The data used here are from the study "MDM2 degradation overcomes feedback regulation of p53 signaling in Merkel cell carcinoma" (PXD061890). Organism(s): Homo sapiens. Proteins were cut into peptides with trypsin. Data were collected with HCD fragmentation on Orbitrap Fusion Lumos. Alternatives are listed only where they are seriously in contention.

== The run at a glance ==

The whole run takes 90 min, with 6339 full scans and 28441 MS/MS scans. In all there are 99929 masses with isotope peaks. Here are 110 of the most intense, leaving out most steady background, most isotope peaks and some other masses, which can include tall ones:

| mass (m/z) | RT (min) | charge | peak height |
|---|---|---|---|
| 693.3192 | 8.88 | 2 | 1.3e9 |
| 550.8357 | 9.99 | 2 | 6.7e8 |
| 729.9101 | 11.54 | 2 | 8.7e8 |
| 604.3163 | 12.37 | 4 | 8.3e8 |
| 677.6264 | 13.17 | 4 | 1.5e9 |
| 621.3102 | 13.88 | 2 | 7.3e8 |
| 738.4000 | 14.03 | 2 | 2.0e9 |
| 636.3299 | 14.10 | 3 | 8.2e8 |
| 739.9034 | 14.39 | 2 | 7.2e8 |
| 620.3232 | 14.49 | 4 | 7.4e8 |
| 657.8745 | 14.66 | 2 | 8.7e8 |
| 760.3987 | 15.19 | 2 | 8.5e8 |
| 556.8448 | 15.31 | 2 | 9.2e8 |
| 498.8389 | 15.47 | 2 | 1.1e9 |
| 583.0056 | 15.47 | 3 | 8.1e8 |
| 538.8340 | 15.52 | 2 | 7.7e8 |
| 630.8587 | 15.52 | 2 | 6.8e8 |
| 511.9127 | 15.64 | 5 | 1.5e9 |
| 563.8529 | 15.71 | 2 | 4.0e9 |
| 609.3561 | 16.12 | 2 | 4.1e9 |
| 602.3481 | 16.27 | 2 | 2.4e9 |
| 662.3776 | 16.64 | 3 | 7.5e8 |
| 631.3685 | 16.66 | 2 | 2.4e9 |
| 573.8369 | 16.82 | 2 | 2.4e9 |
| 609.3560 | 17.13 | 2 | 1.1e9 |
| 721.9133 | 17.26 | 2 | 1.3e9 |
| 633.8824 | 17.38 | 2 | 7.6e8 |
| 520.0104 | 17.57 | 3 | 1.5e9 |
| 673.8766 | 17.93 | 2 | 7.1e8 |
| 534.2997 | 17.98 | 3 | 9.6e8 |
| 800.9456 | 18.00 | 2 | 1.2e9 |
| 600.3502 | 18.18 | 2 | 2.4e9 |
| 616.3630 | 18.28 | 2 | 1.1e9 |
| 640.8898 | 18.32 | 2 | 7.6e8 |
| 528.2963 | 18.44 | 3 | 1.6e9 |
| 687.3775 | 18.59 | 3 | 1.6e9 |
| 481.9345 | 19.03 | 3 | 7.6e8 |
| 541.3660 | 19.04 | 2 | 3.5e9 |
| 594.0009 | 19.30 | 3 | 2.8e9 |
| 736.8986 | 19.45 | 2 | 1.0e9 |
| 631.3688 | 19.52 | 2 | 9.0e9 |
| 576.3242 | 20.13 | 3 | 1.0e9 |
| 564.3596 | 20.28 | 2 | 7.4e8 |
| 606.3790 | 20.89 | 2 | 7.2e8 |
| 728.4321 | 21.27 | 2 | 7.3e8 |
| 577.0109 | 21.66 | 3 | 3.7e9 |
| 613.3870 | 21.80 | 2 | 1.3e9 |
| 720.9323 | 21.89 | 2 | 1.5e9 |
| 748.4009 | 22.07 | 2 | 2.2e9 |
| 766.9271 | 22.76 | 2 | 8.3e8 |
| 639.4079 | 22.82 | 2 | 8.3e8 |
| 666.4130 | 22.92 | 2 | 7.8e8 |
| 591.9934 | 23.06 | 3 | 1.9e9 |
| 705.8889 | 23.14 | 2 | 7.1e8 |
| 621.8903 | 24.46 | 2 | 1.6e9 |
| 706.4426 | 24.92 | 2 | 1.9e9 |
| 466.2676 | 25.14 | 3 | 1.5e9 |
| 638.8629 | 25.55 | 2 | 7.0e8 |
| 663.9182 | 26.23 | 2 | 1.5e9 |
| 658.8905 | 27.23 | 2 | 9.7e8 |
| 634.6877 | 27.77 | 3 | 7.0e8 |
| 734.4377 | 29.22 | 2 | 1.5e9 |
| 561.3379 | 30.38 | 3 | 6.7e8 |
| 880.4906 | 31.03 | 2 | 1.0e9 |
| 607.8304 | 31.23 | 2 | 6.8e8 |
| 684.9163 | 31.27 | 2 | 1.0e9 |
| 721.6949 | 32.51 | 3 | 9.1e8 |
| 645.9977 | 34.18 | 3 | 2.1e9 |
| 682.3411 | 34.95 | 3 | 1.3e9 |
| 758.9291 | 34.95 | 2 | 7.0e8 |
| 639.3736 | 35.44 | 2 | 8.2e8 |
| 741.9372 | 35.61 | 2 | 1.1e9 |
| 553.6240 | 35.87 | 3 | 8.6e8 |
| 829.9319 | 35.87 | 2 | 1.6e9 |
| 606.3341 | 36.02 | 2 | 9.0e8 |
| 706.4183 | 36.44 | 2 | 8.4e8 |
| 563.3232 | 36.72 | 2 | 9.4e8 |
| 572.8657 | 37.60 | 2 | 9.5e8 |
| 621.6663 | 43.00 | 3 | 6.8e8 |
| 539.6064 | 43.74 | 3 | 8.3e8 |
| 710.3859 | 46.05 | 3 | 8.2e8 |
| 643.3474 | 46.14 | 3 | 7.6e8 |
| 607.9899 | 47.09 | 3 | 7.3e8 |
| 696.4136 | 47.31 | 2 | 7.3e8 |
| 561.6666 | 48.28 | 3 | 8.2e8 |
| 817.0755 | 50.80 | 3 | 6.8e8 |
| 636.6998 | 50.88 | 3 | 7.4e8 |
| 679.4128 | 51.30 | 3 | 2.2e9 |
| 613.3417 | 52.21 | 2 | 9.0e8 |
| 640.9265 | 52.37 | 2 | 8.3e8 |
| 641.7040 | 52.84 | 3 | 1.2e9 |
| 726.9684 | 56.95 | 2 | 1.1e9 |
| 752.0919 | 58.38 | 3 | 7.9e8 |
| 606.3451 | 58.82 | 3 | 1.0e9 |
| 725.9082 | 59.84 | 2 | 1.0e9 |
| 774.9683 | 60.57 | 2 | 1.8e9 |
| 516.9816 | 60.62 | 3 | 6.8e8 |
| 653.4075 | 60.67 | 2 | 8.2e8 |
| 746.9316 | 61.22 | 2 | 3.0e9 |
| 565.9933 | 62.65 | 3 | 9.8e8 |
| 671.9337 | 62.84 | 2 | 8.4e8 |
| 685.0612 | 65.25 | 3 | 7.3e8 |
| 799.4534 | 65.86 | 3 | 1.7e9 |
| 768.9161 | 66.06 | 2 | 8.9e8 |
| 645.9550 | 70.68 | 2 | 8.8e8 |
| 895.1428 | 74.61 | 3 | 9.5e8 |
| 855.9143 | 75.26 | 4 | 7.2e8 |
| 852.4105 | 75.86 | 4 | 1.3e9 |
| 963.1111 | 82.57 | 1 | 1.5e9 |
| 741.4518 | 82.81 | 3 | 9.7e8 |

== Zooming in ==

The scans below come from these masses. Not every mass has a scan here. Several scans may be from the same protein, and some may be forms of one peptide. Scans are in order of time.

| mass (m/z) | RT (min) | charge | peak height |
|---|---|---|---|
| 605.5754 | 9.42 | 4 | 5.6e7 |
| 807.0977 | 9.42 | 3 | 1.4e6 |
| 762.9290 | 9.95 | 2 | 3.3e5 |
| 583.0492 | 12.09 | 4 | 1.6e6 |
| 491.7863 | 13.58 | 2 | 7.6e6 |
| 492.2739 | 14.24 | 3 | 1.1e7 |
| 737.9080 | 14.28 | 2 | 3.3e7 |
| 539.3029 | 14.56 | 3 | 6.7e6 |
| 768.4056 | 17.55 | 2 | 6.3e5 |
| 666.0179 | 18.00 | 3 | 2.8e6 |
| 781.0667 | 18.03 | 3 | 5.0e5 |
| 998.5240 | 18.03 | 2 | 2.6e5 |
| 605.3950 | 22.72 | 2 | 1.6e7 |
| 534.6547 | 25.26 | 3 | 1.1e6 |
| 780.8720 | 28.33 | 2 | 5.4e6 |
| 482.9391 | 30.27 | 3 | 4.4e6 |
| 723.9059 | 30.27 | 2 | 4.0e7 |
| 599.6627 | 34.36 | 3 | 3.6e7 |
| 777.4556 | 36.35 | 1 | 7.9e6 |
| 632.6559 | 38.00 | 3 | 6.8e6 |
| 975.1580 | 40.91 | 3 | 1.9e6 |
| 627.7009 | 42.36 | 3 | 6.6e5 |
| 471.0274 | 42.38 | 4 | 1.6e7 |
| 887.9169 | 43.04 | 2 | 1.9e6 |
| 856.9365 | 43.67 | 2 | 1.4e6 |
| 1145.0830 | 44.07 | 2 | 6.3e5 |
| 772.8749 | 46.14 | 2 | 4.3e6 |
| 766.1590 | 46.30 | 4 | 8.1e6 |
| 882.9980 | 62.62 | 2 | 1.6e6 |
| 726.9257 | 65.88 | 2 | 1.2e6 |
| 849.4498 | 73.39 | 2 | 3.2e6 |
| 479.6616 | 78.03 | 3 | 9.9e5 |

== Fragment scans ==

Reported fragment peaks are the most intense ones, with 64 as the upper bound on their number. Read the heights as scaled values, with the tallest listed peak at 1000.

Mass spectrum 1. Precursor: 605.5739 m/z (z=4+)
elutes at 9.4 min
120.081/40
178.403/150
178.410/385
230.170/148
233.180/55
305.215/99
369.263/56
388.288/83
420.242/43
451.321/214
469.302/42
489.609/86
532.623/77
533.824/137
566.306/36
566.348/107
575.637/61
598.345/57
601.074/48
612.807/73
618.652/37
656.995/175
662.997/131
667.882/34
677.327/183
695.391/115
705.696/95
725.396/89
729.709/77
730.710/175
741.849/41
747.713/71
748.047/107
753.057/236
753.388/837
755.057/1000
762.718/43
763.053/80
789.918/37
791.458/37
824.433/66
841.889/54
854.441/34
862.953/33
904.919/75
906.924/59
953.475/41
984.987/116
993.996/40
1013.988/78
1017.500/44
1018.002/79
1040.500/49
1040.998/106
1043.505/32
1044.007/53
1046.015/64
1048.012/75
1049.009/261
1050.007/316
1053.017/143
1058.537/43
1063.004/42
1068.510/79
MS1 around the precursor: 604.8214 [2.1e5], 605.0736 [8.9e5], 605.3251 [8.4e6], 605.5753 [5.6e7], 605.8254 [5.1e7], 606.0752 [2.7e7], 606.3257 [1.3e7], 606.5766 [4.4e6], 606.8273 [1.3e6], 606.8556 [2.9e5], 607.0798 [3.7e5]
Marked peaks: 451.321 y1; 566.348 y2; 695.391 y3; 824.433 y4; 953.475 y5; 1068.510 y6; 612.807 y7^2; 677.327 y8^2; 741.849 y9^2; 841.889 y11^2; 369.263 b1^2; 469.302 b3^2; 533.824 b4^2; 598.345 b5^2; 489.609 b7^3; 532.623 b8^3; 862.953 b9^2; 575.637 b9^3; 618.652 b10^3; 984.987 b11^2; 656.995 b11^3; 667.882 b6-NH3^2; 725.396 b7-NH3^2; 789.918 b8-NH3^2; 854.441 b9-NH3^2; 601.074 parent-H2O^4; 305.215 whole tag
Best hit: [+304.2071]-K[+304.2071]AEEERDEEEDK[+304.2071]
Confidence: very strong, 99%
Alternative assignments: none found

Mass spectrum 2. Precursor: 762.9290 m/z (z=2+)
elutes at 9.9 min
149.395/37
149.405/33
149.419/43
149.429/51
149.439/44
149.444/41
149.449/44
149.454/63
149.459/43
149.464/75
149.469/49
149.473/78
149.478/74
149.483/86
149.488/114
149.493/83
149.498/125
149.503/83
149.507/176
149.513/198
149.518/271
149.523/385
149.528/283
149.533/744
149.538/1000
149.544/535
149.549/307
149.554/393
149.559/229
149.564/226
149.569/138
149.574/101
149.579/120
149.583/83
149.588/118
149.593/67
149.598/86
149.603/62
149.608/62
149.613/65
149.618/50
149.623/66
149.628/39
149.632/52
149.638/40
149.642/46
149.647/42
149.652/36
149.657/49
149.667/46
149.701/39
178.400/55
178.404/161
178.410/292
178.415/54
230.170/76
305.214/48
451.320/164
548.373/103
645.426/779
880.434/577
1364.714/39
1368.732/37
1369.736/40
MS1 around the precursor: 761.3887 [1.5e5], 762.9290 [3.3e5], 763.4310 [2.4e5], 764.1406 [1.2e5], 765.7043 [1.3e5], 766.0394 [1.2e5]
Marked peaks: 451.320 y1; 548.373 y2; 645.426 y3; 880.434 b6; 305.214 whole tag
Best hit: [+304.2071]-GSTTNDPPK[+304.2071]
Confidence: strong, 90%
Alternative assignments: none found

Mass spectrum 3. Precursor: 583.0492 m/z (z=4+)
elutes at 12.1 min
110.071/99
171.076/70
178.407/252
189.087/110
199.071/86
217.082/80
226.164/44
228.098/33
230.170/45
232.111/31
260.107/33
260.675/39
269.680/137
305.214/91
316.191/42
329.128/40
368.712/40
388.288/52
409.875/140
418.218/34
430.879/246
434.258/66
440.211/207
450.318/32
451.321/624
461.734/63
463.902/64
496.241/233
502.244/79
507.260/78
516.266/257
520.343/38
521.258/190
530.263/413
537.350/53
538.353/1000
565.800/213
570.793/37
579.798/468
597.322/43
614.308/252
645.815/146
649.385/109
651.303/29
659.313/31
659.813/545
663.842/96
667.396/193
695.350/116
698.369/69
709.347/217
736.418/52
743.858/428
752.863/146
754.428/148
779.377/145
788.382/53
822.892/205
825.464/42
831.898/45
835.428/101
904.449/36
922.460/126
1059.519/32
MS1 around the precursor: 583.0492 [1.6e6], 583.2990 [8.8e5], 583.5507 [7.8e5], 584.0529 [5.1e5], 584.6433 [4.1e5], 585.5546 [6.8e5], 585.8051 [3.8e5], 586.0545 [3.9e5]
Marked peaks: 451.321 y1; 226.164 y1^2; 538.353 y2; 269.680 y2^2; 667.396 y3; 754.428 y4; 825.464 y5; 434.258 b1; 597.322 b2; 698.369 b3; 835.428 b4; 418.218 b4^2; 922.460 b5; 461.734 b5^2; 1059.519 b6; 530.263 b6^2; 579.798 b7^2; 659.813 b8^2; 440.211 b8^3; 709.347 b9^2; 752.863 b10^2; 502.244 b10^3; 788.382 b11^2; 831.898 b12^2; 520.343 y2-H2O; 260.675 y2-H2O^2; 649.385 y3-H2O; 736.418 y4-H2O; 368.712 y4-H2O^2; 904.449 b5-H2O; 521.258 b6-H2O^2; 570.793 b7-H2O^2; 743.858 b10-H2O^2; 779.377 b11-H2O^2; 822.892 b12-H2O^2; 189.087 internal SE-CO; 199.071 internal SE-H2O; 217.082 internal SE; 232.111 internal VC[+57.0215]-CO; 260.107 internal VC[+57.0215]; 110.071 imm(H); 305.214 whole tag
Best hit: [+304.2071]-EYTHSHVC[+57.0215]VSASESK[+304.2071]
Confidence: very strong, 99%
Alternative assignments: none found

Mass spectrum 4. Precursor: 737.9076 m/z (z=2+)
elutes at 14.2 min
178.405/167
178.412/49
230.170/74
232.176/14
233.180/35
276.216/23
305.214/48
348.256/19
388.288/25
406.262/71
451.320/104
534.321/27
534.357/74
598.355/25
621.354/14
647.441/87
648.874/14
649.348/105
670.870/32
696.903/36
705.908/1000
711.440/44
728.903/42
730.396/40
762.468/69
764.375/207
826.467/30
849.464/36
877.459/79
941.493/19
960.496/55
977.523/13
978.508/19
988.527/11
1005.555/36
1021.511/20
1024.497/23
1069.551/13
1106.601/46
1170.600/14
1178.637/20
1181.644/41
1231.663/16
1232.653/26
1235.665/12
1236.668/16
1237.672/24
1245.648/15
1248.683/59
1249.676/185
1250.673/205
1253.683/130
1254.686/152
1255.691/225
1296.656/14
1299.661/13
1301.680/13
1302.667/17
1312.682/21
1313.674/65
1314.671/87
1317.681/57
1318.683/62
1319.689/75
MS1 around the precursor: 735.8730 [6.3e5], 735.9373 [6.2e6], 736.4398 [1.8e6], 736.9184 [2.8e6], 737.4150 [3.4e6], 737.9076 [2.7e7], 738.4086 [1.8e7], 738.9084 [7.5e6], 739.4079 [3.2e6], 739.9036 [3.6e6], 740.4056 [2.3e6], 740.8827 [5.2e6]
Marked peaks: 451.320 y1; 598.355 y2; 711.440 y3; 826.467 y4; 941.493 y5; 1069.551 y6; 406.262 b1; 534.321 b2; 649.348 b3; 764.375 b4; 877.459 b5; 1024.497 b6; 534.357 y2-CH4SO; 647.441 y3-CH4SO; 762.468 y4-CH4SO; 1005.555 y6-CH4SO; 960.496 b6-CH4SO; 621.354 a3; 849.464 a5; 705.908 parent-CH4SO^2; 728.903 parent-H2O^2; 305.214 whole tag
Best hit: [+304.2071]-TQDDLM[+15.9949]K[+304.2071]
Confidence: very strong, 99%
Alternative assignments: none found

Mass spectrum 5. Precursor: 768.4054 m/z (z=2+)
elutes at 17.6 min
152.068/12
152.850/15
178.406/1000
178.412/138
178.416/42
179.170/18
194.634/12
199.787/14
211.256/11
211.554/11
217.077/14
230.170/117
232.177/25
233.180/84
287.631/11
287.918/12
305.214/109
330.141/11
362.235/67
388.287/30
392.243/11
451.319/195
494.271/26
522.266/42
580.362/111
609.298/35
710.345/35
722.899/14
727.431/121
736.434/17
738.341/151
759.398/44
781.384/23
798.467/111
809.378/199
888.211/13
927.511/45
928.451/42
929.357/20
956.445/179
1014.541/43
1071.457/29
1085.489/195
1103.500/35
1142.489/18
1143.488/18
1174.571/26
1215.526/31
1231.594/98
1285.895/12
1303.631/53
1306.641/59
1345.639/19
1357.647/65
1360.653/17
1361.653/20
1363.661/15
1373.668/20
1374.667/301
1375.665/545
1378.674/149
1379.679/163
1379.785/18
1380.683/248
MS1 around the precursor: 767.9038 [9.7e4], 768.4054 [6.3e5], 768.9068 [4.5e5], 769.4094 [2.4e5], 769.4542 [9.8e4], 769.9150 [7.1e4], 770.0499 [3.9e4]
Marked peaks: 451.319 y1; 580.362 y2; 727.431 y3; 798.467 y4; 927.511 y5; 1014.541 y6; 1174.571 y7; 362.235 b1; 522.266 b2; 609.298 b3; 738.341 b4; 809.378 b5; 956.445 b6; 1085.489 b7; 494.271 a2; 710.345 a4; 781.384 a5; 928.451 a6; 759.398 parent-H2O^2; 305.214 whole tag
Best hit: [+304.2071]-GC[+57.0215]SEAFEK[+304.2071]
Confidence: very strong, 99%
Alternative assignments: none found

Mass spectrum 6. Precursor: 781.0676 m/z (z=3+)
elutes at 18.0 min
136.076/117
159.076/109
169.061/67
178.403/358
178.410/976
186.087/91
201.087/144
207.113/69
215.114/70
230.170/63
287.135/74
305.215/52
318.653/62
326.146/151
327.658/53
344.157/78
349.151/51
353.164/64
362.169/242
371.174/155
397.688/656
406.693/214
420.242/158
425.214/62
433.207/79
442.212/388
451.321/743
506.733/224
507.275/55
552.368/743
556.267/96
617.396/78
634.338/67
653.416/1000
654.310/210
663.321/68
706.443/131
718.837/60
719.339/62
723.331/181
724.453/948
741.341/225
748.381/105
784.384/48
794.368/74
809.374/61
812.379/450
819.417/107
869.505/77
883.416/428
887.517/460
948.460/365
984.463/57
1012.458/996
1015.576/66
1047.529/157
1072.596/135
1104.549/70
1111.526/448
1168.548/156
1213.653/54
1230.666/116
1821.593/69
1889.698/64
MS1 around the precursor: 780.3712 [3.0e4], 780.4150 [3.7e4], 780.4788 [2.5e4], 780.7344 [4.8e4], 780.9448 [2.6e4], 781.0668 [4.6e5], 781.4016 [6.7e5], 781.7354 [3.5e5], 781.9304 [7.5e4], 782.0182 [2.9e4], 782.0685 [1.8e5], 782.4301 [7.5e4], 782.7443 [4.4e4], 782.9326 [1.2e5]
Marked peaks: 451.321 y1; 552.368 y2; 653.416 y3; 724.453 y4; 887.517 y5; 1015.576 y6; 1072.596 y7; 1230.666 y9; 420.242 b1; 507.275 b2; 654.310 b3; 741.341 b4; 812.379 b5; 883.416 b6; 1012.458 b7; 1111.526 b8; 1168.548 b9; 706.443 y4-H2O; 869.505 y5-H2O; 723.331 b4-H2O; 748.381 b5-CH4SO; 794.368 b5-H2O; 819.417 b6-CH4SO; 948.460 b7-CH4SO; 1047.529 b8-CH4SO; 1104.549 b9-CH4SO; 784.384 a5; 984.463 a7; 159.076 internal SA; 186.087 internal GQ; 201.087 internal AE; 287.135 internal TGQ; 344.157 internal GTGQ; 349.151 internal GQY; 136.076 imm(Y); 305.215 whole tag
Best hit: [+304.2071]-DSM[+15.9949]SAAEVGTGQYATTK[+304.2071]
Confidence: very strong, 99%
Alternative assignments: none found

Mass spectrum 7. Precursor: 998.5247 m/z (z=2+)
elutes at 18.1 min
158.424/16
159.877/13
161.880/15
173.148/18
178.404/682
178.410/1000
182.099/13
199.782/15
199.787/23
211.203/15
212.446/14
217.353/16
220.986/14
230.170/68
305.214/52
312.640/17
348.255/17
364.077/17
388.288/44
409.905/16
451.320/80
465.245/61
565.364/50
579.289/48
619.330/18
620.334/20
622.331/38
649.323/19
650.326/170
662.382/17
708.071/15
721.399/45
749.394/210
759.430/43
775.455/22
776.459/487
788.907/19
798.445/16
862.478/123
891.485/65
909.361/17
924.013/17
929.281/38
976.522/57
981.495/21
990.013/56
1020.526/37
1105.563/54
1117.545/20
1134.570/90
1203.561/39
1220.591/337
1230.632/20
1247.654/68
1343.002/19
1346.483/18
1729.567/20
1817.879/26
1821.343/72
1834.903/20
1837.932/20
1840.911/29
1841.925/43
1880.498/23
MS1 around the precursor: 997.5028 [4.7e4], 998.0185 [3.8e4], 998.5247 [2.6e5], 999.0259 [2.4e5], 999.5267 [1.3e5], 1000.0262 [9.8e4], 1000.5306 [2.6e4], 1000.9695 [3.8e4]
Marked peaks: 451.320 y1; 565.364 y2; 776.459 y4; 891.485 y5; 1020.526 y6; 1134.570 y7; 1247.654 y8; 465.245 b1; 579.289 b2; 650.326 b3; 749.394 b4; 862.478 b5; 976.522 b6; 1105.563 b7; 1220.591 b8; 662.382 y3-NH3; 759.430 y4-NH3; 1117.545 y7-NH3; 1230.632 y8-NH3; 1203.561 b8-NH3; 622.331 a3; 721.399 a4; 990.013 parent-NH3^2; 305.214 whole tag
Best hit: [+304.2071]-C[+57.0215]NAVINEDPNNK[+304.2071]
Confidence: very strong, 99%
Alternative assignments: none found

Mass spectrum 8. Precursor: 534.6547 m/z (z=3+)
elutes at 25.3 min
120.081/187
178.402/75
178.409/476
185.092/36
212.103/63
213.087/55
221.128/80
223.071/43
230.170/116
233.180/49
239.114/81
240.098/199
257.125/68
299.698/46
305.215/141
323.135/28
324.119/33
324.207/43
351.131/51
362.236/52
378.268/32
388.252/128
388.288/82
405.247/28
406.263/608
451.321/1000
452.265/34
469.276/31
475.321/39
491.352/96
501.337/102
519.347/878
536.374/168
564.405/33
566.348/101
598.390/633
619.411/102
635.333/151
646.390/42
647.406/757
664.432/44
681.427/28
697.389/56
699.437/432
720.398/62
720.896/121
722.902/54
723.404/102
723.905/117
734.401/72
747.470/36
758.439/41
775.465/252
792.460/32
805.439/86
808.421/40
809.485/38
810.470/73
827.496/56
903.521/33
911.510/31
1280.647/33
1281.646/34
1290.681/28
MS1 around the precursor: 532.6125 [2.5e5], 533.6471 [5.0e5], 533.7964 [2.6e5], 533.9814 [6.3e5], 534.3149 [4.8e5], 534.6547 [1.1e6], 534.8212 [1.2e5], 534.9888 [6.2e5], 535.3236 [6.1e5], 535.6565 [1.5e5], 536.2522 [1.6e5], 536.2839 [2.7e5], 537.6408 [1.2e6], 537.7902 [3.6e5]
Marked peaks: 451.321 y1; 598.390 y2; 299.698 y2^2; 699.437 y3; 827.496 y4; 406.263 b1; 519.347 b2; 647.406 b3; 775.465 b4; 903.521 b5; 681.427 y3-H2O; 809.485 y4-H2O; 810.470 y4-NH3; 405.247 y4-H2O^2; 469.276 y5-H2O^2; 501.337 b2-H2O; 758.439 b4-NH3; 378.268 a1; 491.352 a2; 619.411 a3; 747.470 a4; 257.125 internal QQ; 120.081 imm(F); 305.215 whole tag
Best hit: [+304.2071]-TLQQQTFK[+304.2071]
Confidence: very strong, 99%
Alternative assignments: none found

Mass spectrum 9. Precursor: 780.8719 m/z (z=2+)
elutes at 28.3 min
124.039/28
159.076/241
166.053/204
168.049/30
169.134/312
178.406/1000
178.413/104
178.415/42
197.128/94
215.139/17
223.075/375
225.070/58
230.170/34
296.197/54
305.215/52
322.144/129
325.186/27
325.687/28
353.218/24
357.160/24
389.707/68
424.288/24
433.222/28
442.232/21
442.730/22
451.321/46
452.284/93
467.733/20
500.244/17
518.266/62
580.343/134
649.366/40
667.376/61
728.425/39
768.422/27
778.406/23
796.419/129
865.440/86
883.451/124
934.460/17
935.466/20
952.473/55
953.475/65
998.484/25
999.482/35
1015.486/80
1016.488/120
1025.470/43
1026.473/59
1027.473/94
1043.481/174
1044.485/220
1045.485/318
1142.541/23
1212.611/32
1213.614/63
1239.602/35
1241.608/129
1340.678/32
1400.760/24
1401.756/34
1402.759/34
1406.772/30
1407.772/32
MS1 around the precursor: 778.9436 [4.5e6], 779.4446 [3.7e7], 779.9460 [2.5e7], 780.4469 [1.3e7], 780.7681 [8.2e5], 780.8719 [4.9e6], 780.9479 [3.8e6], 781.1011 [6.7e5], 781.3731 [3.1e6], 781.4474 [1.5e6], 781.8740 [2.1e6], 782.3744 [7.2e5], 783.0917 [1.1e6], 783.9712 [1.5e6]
Marked peaks: 166.053 y1; 223.075 y2; 322.144 y3; 518.266 y5; 452.284 b1; 580.343 b2; 667.376 b3; 796.419 b4; 883.451 b5; 1043.481 b6; 1239.602 b8; 159.076 y2-CH4SO; 649.366 b3-H2O; 778.406 b4-H2O; 865.440 b5-H2O; 1025.470 b6-H2O; 424.288 a1; 768.422 a4; 1015.486 a6; 296.197 internal PVV; 353.218 internal PVVG; 357.160 internal C[+57.0215]PV; 305.215 whole tag; 1044.485 b6 13C
Best hit: [+304.2071]-FQSESC[+57.0215]PVVGM[+15.9949]
Confidence: very strong, 99%
Alternative assignments: none found

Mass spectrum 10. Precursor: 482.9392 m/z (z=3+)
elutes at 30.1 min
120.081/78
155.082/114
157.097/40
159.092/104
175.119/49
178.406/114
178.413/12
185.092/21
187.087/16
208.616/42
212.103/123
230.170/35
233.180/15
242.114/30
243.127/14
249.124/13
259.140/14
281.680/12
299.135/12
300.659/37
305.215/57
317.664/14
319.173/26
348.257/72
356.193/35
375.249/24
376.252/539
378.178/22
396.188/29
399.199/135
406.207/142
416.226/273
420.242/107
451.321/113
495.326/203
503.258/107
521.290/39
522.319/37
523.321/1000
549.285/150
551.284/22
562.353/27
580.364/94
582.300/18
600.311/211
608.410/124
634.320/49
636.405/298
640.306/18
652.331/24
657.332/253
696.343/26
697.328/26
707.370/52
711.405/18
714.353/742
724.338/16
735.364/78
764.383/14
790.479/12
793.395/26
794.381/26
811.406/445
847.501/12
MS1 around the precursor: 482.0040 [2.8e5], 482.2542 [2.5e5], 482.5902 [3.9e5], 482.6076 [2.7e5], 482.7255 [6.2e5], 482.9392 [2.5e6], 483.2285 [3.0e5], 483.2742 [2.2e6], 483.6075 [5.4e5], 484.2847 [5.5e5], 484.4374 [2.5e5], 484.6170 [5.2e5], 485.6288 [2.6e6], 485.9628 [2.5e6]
Marked peaks: 175.119 y1; 319.173 y3; 416.226 y4; 208.616 y4^2; 503.258 y5; 600.311 y6; 300.659 y6^2; 657.332 y7; 714.353 y8; 811.406 y9; 406.207 y9^2; 376.252 b1; 523.321 b2; 636.405 b3; 790.479 b5; 847.501 b6; 399.199 y4-NH3; 243.127 y5-H2O^2; 582.300 y6-H2O; 640.306 y7-NH3; 696.343 y8-H2O; 697.328 y8-NH3; 793.395 y9-H2O; 794.381 y9-NH3; 348.257 a1; 495.326 a2; 608.410 a3; 155.082 internal PG; 157.097 internal PS-CO; 185.092 internal PS; 212.103 internal PGG; 242.114 internal GPS; 299.135 internal GGPS; 396.188 internal PGGPS; 120.081 imm(F); 305.215 whole tag
Best hit: [+304.2071]-AFIPGGPSPGSR
Confidence: very strong, 99%
Alternative assignments: none found

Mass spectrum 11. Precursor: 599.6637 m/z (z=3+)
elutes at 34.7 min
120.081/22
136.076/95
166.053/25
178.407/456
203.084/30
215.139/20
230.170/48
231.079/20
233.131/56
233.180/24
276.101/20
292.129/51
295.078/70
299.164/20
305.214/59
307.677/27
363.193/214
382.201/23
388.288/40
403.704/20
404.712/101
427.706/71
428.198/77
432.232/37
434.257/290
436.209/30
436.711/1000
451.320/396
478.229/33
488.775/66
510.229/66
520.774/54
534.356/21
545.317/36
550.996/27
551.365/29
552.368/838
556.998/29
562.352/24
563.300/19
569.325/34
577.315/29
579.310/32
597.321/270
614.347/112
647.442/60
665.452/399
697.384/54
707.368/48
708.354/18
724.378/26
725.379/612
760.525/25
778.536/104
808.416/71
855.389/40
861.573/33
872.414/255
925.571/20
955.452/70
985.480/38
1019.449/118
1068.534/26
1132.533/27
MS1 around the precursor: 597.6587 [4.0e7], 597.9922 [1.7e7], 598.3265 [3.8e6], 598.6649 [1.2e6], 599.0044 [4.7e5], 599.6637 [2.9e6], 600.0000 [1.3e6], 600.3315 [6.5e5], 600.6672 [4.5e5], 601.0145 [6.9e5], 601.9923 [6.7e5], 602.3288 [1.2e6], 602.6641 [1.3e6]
Marked peaks: 451.320 y1; 552.368 y2; 665.452 y3; 778.536 y4; 925.571 y5; 434.257 b1; 597.321 b2; 725.379 b3; 872.414 b4; 1019.449 b5; 1132.533 b6; 534.356 y2-H2O; 647.442 y3-H2O; 760.525 y4-H2O; 861.573 y5-CH4SO; 579.310 b2-H2O; 707.368 b3-H2O; 708.354 b3-NH3; 808.416 b4-CH4SO; 855.389 b4-NH3; 955.452 b5-CH4SO; 1068.534 b6-CH4SO; 569.325 a2; 697.384 a3; 215.139 internal LT; 276.101 internal QM[+15.9949]; 292.129 internal YQ; 295.078 internal M[+15.9949]M[+15.9949]; 136.076 imm(Y); 305.214 whole tag
Best hit: [+304.2071]-EYQM[+15.9949]M[+15.9949]LLTK[+304.2071]
Confidence: very strong, 99%
Alternative assignments: none found

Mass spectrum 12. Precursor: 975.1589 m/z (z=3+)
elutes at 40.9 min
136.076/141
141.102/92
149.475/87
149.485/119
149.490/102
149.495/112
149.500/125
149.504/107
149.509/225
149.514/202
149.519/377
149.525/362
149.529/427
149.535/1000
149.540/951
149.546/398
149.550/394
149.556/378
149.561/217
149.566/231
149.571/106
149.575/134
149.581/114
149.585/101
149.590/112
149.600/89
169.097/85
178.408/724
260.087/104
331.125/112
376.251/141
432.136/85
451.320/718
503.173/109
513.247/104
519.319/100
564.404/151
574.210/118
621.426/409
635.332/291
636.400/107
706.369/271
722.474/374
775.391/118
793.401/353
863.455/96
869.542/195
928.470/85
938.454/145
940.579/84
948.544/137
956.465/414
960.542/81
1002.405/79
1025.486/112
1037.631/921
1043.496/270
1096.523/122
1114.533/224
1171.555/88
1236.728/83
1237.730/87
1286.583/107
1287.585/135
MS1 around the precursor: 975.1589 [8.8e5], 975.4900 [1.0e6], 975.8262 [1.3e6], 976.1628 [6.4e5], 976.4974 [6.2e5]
Marked peaks: 451.320 y1; 564.404 y2; 621.426 y3; 722.474 y4; 869.542 y5; 940.579 y6; 1037.631 y7; 519.319 y7^2; 1236.728 y9; 376.251 b1; 635.332 b4; 706.369 b5; 793.401 b6; 956.465 b7; 1043.496 b8; 1114.533 b9; 1171.555 b10; 1286.583 b11; 775.391 b6-H2O; 938.454 b7-H2O; 1025.486 b8-H2O; 1096.523 b9-H2O; 928.470 a7; 260.087 internal SGD; 331.125 internal SGDA; 136.076 imm(Y); 1237.730 y9 13C; 1287.585 b11 13C
Best hit: [+304.2071]-ASGDASYSAGDSGDAAAQPAFTGIK[+304.2071]
Confidence: very strong, 99%
Alternative assignments: none found

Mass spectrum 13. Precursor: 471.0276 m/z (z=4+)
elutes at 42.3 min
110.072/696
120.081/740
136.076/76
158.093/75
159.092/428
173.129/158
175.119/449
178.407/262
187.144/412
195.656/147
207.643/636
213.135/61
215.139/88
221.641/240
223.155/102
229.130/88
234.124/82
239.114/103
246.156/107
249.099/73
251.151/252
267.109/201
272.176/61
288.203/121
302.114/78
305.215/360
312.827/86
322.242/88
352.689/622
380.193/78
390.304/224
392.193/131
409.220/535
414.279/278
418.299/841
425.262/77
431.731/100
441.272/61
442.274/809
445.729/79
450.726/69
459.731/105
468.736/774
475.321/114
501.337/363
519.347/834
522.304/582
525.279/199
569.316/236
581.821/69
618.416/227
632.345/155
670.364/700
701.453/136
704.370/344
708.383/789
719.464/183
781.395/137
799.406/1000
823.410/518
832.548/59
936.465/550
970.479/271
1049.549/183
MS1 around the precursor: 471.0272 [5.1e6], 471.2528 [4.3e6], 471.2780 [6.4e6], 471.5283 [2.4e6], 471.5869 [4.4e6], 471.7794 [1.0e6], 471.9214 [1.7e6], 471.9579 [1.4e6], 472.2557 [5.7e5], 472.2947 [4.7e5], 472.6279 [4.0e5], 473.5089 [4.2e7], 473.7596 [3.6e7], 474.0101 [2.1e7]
Marked peaks: 175.119 y1; 288.203 y2; 425.262 y3; 213.135 y3^2; 569.316 y5; 670.364 y6; 799.406 y7; 936.465 y8; 468.736 y8^2; 312.827 y8^3; 1049.549 y9; 525.279 y9^2; 581.821 y10^2; 632.345 y11^2; 418.299 b1; 519.347 b2; 618.416 b3; 719.464 b4; 832.548 b5; 158.093 y1-NH3; 781.395 y7-H2O; 459.731 y8-H2O^2; 501.337 b2-H2O; 701.453 b4-H2O; 390.304 a1; 187.144 internal TL-CO; 215.139 internal TL; 223.155 internal LH-CO; 239.114 internal HE-CO; 249.099 internal HE-H2O; 251.151 internal LH; 267.109 internal HE; 380.193 internal LHE; 110.072 imm(H); 305.215 whole tag
Best hit: [+304.2071]-ITVTLLHETGSHIR
Confidence: very strong, 99%
Alternative assignments: none found
Another precursor seems to contribute: [+304.2071]-HFDWLYAR, charge 3, m/z 471.25; its peaks: 246.156 y2; 409.220 y3; 522.304 y4; 704.370 b3; 708.383 y5; 823.410 y6; 970.479 y7

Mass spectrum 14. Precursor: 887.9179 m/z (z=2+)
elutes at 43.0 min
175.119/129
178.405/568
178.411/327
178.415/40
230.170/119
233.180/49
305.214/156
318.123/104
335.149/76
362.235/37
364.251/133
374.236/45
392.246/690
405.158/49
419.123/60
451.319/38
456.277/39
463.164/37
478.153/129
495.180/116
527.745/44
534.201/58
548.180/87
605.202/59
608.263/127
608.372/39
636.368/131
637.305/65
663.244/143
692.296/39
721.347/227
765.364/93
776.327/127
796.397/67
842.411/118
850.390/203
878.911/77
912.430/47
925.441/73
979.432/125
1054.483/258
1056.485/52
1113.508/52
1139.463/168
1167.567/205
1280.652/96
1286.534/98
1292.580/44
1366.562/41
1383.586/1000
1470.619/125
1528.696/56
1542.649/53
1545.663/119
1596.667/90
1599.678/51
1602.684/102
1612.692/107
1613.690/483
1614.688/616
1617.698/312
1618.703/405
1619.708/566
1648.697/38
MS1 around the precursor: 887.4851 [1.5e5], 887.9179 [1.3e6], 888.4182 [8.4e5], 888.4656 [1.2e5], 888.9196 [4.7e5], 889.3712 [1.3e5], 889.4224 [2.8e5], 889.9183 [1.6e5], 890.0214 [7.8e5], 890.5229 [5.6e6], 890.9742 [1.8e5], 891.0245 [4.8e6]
Marked peaks: 175.119 y1; 335.149 y2; 495.180 y3; 608.263 y4; 721.347 y5; 850.390 y6; 979.432 y7; 1139.463 y8; 1286.534 y9; 1383.586 y10; 692.296 y10^2; 392.246 b1; 636.368 b3; 796.397 b4; 925.441 b5; 1054.483 b6; 1167.567 b7; 1280.652 b8; 318.123 y2-NH3; 478.153 y3-NH3; 1366.562 y10-NH3; 364.251 a1; 608.372 a3; 878.911 parent-H2O^2; 405.158 internal PFC[+57.0215]; 419.123 internal C[+57.0215]EE; 534.201 internal PFC[+57.0215]E; 663.244 internal PFC[+57.0215]EE; 776.327 internal PFC[+57.0215]EEI; 305.214 whole tag
Best hit: [+304.2071]-SPFC[+57.0215]EEIIC[+57.0215]C[+57.0215]R
Confidence: very strong, 99%
Alternative assignments: none found

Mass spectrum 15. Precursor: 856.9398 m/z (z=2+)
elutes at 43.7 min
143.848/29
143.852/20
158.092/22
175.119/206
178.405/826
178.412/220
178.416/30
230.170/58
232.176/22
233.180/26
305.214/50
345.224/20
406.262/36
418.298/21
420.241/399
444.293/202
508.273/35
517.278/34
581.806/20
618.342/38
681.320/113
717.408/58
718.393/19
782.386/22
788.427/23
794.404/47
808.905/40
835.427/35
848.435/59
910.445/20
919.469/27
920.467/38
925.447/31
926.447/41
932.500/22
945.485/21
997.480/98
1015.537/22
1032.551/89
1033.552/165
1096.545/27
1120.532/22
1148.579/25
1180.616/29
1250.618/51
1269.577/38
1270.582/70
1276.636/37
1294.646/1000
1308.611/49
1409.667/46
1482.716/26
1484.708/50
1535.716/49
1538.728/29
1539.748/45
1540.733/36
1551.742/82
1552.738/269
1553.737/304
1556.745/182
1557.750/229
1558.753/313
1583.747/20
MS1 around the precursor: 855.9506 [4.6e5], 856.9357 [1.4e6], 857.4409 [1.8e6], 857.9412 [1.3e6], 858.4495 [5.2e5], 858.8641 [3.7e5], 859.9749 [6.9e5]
Marked peaks: 175.119 y1; 345.224 y3; 444.293 y4; 788.427 y8; 919.469 y9; 1032.551 y10; 406.262 b1; 681.320 b3; 794.404 b4; 925.447 b5; 1269.577 b9; 158.092 y1-NH3; 305.214 whole tag
Best hit: [+304.2071]-TC[+57.0215]DIMATGDVLGR
Confidence: very strong, 99%
Alternative assignments: none found

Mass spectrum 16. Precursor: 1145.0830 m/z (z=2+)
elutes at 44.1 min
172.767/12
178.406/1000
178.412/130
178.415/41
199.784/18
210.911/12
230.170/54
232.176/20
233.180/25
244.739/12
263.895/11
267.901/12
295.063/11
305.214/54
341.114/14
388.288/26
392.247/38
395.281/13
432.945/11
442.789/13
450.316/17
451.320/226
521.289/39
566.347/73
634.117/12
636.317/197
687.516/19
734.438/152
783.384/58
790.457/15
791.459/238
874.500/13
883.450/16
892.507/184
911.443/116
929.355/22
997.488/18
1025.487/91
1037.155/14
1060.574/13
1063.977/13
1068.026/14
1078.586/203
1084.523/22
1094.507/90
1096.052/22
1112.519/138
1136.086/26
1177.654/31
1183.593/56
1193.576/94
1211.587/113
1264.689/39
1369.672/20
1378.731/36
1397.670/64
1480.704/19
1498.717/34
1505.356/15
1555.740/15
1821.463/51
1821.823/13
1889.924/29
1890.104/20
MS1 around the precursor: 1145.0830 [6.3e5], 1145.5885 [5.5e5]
Marked peaks: 451.320 y1; 566.347 y2; 734.438 y4; 791.459 y5; 892.507 y6; 1078.586 y7; 1177.654 y8; 1264.689 y9; 1378.731 y10; 392.247 b1; 521.289 b2; 636.317 b3; 783.384 b4; 911.443 b5; 1025.487 b6; 1112.519 b7; 1211.587 b8; 1397.670 b9; 1498.717 b10; 1555.740 b11; 874.500 y6-H2O; 1060.574 y7-H2O; 1094.507 b7-H2O; 1193.576 b8-H2O; 1480.704 b10-H2O; 1821.823 b14-NH3; 883.450 a5; 997.488 a6; 1084.523 a7; 1183.593 a8; 1369.672 a9; 1136.086 parent-H2O^2; 305.214 whole tag
Best hit: [+304.2071]-SEDFQNSVWTGPADK[+304.2071]
Confidence: very strong, 99%
Alternative assignments: none found

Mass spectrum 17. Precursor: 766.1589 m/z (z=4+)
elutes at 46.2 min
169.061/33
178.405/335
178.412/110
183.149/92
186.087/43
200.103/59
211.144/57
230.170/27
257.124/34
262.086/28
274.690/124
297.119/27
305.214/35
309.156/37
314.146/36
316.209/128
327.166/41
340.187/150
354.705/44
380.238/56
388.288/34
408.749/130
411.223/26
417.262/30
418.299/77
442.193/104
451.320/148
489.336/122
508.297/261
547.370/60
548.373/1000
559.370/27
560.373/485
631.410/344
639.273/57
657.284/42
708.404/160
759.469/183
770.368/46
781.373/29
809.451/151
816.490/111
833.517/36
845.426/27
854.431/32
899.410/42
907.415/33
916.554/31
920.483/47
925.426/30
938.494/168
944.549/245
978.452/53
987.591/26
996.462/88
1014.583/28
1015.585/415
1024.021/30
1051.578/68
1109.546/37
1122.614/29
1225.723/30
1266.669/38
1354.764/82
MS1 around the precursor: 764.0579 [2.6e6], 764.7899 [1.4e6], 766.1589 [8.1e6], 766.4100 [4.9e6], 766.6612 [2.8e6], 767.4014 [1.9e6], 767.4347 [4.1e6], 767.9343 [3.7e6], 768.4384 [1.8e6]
Marked peaks: 451.320 y1; 548.373 y2; 274.690 y2^2; 708.404 y3; 354.705 y3^2; 809.451 y4; 938.494 y5; 1051.578 y6; 1122.614 y7; 1266.669 y9; 854.431 y13^2; 1024.021 y16^2; 418.299 b1; 489.336 b2; 560.373 b3; 631.410 b4; 759.469 b5; 816.490 b6; 944.549 b7; 1015.585 b8; 1225.723 b10; 1354.764 b11; 920.483 y5-H2O; 845.426 y13-H2O^2; 916.554 a7; 987.591 a8; 183.149 internal PL-CO; 186.087 internal QG; 200.103 internal AQ; 211.144 internal PL; 257.124 internal AQG; 262.086 internal TC[+57.0215]; 309.156 internal PTQ-H2O; 314.146 internal QGQ; 327.166 internal PTQ; 340.187 internal PLE; 411.223 internal APLE; 442.193 internal PTQD; 305.214 whole tag
Best hit: [+304.2071]-LAAAQGQAPLEPTQDGSAIETC[+57.0215]PK[+304.2071]
Confidence: very strong, 99%
Alternative assignments: none found

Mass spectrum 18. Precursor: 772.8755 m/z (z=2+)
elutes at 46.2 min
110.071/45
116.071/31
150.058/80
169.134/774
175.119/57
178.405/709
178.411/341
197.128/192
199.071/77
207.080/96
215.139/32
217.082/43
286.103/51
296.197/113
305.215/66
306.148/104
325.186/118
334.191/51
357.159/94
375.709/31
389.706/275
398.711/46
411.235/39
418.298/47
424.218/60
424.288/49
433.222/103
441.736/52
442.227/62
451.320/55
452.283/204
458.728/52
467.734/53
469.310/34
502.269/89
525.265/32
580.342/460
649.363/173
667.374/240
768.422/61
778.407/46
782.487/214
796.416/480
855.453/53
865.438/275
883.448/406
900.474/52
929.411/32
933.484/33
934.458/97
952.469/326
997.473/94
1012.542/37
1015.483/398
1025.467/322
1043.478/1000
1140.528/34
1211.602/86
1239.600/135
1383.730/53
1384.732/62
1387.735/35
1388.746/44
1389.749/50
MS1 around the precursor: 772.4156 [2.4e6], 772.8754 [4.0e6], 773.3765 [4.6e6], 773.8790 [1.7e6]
Against scan 9, this peptide measures about 15.99 Da lighter. Recurring here: scan 9's b1, b2, b3, b4, b5, b6 and b8. Moved by the same mass: that scan's y1 to 150.058, y2 to 207.080, y3 to 306.148, y5 to 502.269.
Marked peaks: 150.058 y1; 207.080 y2; 306.148 y3; 502.269 y5; 452.283 b1; 580.342 b2; 667.374 b3; 796.416 b4; 883.448 b5; 1043.478 b6; 1140.528 b7; 1239.600 b8; 649.363 b3-H2O; 778.407 b4-H2O; 865.438 b5-H2O; 1025.467 b6-H2O; 424.288 a1; 768.422 a4; 855.453 a5; 1015.483 a6; 1211.602 a8; 169.134 internal PV-CO; 197.128 internal PV; 199.071 internal SE-H2O; 217.082 internal SE; 296.197 internal PVV; 357.159 internal C[+57.0215]PV; 305.215 whole tag
Best hit: [+304.2071]-FQSESC[+57.0215]PVVGM
Confidence: very strong, 99%
Alternative assignments: none found

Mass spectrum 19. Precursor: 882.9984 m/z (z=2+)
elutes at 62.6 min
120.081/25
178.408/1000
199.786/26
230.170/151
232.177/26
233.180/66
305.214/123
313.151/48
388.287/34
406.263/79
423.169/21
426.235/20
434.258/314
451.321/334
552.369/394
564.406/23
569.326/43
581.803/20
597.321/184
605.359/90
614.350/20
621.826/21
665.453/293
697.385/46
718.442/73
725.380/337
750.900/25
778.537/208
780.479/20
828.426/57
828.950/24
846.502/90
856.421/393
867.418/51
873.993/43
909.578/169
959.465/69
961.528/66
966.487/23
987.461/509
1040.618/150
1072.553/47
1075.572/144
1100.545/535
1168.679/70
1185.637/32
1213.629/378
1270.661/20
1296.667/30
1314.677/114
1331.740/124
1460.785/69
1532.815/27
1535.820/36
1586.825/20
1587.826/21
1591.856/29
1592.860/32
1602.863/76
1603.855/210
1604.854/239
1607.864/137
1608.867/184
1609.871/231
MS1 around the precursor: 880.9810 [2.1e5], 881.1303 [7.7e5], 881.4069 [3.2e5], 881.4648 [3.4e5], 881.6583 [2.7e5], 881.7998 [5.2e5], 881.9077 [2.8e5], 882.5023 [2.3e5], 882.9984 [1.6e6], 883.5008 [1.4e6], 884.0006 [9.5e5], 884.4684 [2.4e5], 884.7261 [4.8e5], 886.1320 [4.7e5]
Against scan 11, this peptide measures about 31.99 Da lighter. Recurring here: that scan's b1, b2, b3, y1, y2, y3 and y4. Moved by the same mass: scan 11's b5 to 987.461, b6 to 1100.545.
Marked peaks: 451.321 y1; 552.369 y2; 665.453 y3; 778.537 y4; 909.578 y5; 1040.618 y6; 1168.679 y7; 1331.740 y8; 434.258 b1; 597.321 b2; 725.380 b3; 856.421 b4; 987.461 b5; 1100.545 b6; 1213.629 b7; 1314.677 b8; 1296.667 b8-H2O; 406.263 a1; 569.326 a2; 697.385 a3; 828.426 a4; 959.465 a5; 1072.553 a6; 1185.637 a7; 873.993 parent-H2O^2; 423.169 internal YQM; 305.214 whole tag
Best hit: [+304.2071]-EYQMMLLTK[+304.2071]
Confidence: very strong, 99%
Alternative assignments: none found

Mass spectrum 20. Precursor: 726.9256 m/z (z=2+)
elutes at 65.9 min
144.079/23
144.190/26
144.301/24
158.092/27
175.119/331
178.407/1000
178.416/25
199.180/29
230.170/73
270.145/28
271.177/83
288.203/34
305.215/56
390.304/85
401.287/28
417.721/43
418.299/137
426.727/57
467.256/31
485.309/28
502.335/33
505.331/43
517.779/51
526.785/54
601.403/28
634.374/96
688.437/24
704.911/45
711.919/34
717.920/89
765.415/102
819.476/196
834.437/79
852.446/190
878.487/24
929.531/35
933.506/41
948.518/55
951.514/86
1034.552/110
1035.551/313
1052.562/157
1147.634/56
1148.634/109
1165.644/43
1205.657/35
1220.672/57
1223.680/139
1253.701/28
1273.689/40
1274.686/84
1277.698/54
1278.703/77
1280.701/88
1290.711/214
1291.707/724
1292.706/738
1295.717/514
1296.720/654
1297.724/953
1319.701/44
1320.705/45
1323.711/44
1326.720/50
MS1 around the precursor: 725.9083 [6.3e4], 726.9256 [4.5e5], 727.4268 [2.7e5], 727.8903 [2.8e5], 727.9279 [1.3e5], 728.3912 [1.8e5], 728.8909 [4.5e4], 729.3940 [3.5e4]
Marked peaks: 175.119 y1; 288.203 y2; 401.287 y3; 502.335 y4; 601.403 y5; 688.437 y6; 819.476 y7; 948.518 y8; 1035.551 y9; 418.299 b1; 505.331 b2; 634.374 b3; 765.415 b4; 852.446 b5; 951.514 b6; 1052.562 b7; 1165.644 b8; 158.092 y1-NH3; 271.177 y2-NH3; 485.309 y4-NH3; 834.437 b5-H2O; 933.506 b6-H2O; 1034.552 b7-H2O; 1147.634 b8-H2O; 390.304 a1; 717.920 parent-H2O^2; 305.215 whole tag
Best hit: [+304.2071]-LSEMSVTLLR
Confidence: very strong, 99%
Alternative assignments: none found

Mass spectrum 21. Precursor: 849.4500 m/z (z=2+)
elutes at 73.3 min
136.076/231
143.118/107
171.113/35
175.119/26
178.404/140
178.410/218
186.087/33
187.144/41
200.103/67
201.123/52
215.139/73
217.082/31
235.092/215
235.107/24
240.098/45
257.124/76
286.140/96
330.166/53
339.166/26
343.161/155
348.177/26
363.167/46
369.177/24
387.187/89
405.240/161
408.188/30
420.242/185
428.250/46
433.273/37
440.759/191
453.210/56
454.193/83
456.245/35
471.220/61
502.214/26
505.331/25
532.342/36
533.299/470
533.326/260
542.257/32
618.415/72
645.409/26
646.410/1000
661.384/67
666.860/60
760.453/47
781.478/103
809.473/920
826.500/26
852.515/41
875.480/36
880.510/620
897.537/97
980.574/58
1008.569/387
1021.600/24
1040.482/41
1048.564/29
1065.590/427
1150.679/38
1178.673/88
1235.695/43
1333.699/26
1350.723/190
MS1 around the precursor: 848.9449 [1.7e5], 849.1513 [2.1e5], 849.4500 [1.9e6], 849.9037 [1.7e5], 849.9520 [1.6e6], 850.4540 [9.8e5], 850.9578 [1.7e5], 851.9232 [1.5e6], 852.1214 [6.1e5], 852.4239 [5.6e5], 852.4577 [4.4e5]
Marked peaks: 235.092 y2; 348.177 y3; 420.242 b1; 533.326 b2; 646.410 b3; 809.473 b4; 880.510 b5; 1008.569 b6; 1065.590 b7; 1178.673 b8; 1235.695 b9; 1350.723 b10; 217.082 y2-H2O; 330.166 y3-H2O; 502.214 y5-H2O; 1048.564 b7-NH3; 1333.699 b10-NH3; 505.331 a2; 618.415 a3; 781.478 a4; 852.515 a5; 980.574 a6; 1150.679 a8; 143.118 internal GL-CO; 171.113 internal GL; 186.087 internal QG; 187.144 internal IT-CO; 200.103 internal AQ; 215.139 internal IT; 235.107 internal YA; 257.124 internal AQG; 286.140 internal LGD; 343.161 internal GLGD; 363.167 internal YAQ; 387.187 internal GDIT; 136.076 imm(Y)
Best hit: [+304.2071]-DLLYAQGLGDITD
Confidence: very strong, 99%
Alternative assignments: none found

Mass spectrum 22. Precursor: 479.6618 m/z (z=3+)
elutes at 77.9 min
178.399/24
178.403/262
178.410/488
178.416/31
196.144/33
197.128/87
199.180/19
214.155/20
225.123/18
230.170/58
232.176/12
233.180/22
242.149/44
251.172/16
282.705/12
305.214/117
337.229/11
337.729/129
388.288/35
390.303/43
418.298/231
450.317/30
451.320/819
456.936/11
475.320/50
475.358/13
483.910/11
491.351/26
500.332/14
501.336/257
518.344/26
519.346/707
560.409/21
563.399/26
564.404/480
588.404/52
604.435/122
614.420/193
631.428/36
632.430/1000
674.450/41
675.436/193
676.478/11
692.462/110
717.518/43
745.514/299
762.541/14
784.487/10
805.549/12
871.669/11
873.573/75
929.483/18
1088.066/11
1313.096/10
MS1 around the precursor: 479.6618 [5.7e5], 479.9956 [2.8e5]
Marked peaks: 451.320 y1; 564.404 y2; 282.705 y2^2; 692.462 y3; 805.549 y4; 418.298 b1; 519.346 b2; 632.430 b3; 745.514 b4; 873.573 b5; 674.450 y3-H2O; 675.436 y3-NH3; 501.336 b2-H2O; 614.420 b3-H2O; 390.303 a1; 491.351 a2; 604.435 a3; 717.518 a4; 214.155 internal LQ-CO; 242.149 internal LQ; 305.214 whole tag
Best hit: [+304.2071]-LTLLQLK[+304.2071]
Confidence: very strong, 99%
Alternative assignments: none found

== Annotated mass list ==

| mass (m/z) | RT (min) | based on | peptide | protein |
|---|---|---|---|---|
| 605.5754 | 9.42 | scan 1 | [+304.2071]-K[+304.2071]AEEERDEEEDK[+304.2071] | EPB41L3 (or a close relative) |
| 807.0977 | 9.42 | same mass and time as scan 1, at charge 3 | [+304.2071]-K[+304.2071]AEEERDEEEDK[+304.2071] | EPB41L3 (or a close relative) |
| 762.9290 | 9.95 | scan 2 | [+304.2071]-GSTTNDPPK[+304.2071] | RRP8 |
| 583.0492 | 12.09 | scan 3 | [+304.2071]-EYTHSHVC[+57.0215]VSASESK[+304.2071] | KIF1A |
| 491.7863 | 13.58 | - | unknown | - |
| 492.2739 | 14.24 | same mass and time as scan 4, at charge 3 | [+304.2071]-TQDDLM[+15.9949]K[+304.2071] | EPB41L3 (or a close relative) |
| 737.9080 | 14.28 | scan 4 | [+304.2071]-TQDDLM[+15.9949]K[+304.2071] | EPB41L3 (or a close relative) |
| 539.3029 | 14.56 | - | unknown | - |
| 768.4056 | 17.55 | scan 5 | [+304.2071]-GC[+57.0215]SEAFEK[+304.2071] | EFL1 |
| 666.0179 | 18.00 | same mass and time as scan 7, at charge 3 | [+304.2071]-C[+57.0215]NAVINEDPNNK[+304.2071] | KIF1A |
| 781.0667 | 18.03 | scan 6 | [+304.2071]-DSM[+15.9949]SAAEVGTGQYATTK[+304.2071] | EPB41L3 (or a close relative) |
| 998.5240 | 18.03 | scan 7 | [+304.2071]-C[+57.0215]NAVINEDPNNK[+304.2071] | KIF1A |
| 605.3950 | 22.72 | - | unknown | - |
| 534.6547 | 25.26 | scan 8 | [+304.2071]-TLQQQTFK[+304.2071] | RAD23B (or a close relative) |
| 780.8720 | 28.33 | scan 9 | [+304.2071]-FQSESC[+57.0215]PVVGM[+15.9949] | KIF1A |
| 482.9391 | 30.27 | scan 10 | [+304.2071]-AFIPGGPSPGSR | PLBD2 |
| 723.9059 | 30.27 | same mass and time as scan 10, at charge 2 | [+304.2071]-AFIPGGPSPGSR | PLBD2 |
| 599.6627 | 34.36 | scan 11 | [+304.2071]-EYQM[+15.9949]M[+15.9949]LLTK[+304.2071] | PNISR |
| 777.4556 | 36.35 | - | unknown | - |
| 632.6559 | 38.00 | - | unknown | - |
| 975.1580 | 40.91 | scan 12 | [+304.2071]-ASGDASYSAGDSGDAAAQPAFTGIK[+304.2071] | EPB41L3 (or a close relative) |
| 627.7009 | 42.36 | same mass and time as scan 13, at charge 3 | [+304.2071]-ITVTLLHETGSHIR | KIF1A |
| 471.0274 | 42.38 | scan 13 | [+304.2071]-ITVTLLHETGSHIR | KIF1A |
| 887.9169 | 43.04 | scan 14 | [+304.2071]-SPFC[+57.0215]EEIIC[+57.0215]C[+57.0215]R | CEP76 |
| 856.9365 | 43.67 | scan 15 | [+304.2071]-TC[+57.0215]DIMATGDVLGR | EFL1 |
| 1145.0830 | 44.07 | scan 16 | [+304.2071]-SEDFQNSVWTGPADK[+304.2071] | EFL1 |
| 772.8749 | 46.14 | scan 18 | [+304.2071]-FQSESC[+57.0215]PVVGM | KIF1A |
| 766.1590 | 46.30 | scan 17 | [+304.2071]-LAAAQGQAPLEPTQDGSAIETC[+57.0215]PK[+304.2071] | EFL1 |
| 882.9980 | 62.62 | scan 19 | [+304.2071]-EYQMMLLTK[+304.2071] | PNISR |
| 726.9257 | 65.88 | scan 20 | [+304.2071]-LSEMSVTLLR | KIF1A |
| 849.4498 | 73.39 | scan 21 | [+304.2071]-DLLYAQGLGDITD | KIF1A |
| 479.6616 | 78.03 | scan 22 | [+304.2071]-LTLLQLK[+304.2071] | PLBD2 |

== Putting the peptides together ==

- Scans 1, 4, 6 and 12: 4 peptides of Isoform 2 of Band 4.1-like protein 3 (EPB41L3, Q9Y2J2-2). These scans cover residues 459-475, 491-502, 543-549 and 644-668 of its 865 residues. Each could also come from a close relative.
- Scans 3, 7, 9, 13, 18, 20 and 21: 6 peptides of Kinesin-like protein KIF1A (KIF1A, Q12756). These scans cover residues 356-367, 381-393, 921-931, 1177-1190 and 1466-1490 of its 1690 residues.
- Scans 5, 15, 16 and 17: 4 peptides of Elongation factor-like GTPase 1 (EFL1, Q7Z2Z2). These scans cover residues 453-476, 840-854, 933-940 and 986-998 of its 1120 residues.
- Scans 10 and 22: 2 peptides of Putative phospholipase B-like 2 (PLBD2, Q8NHP8). These scans cover residues 184-190 and 385-396 of its 589 residues.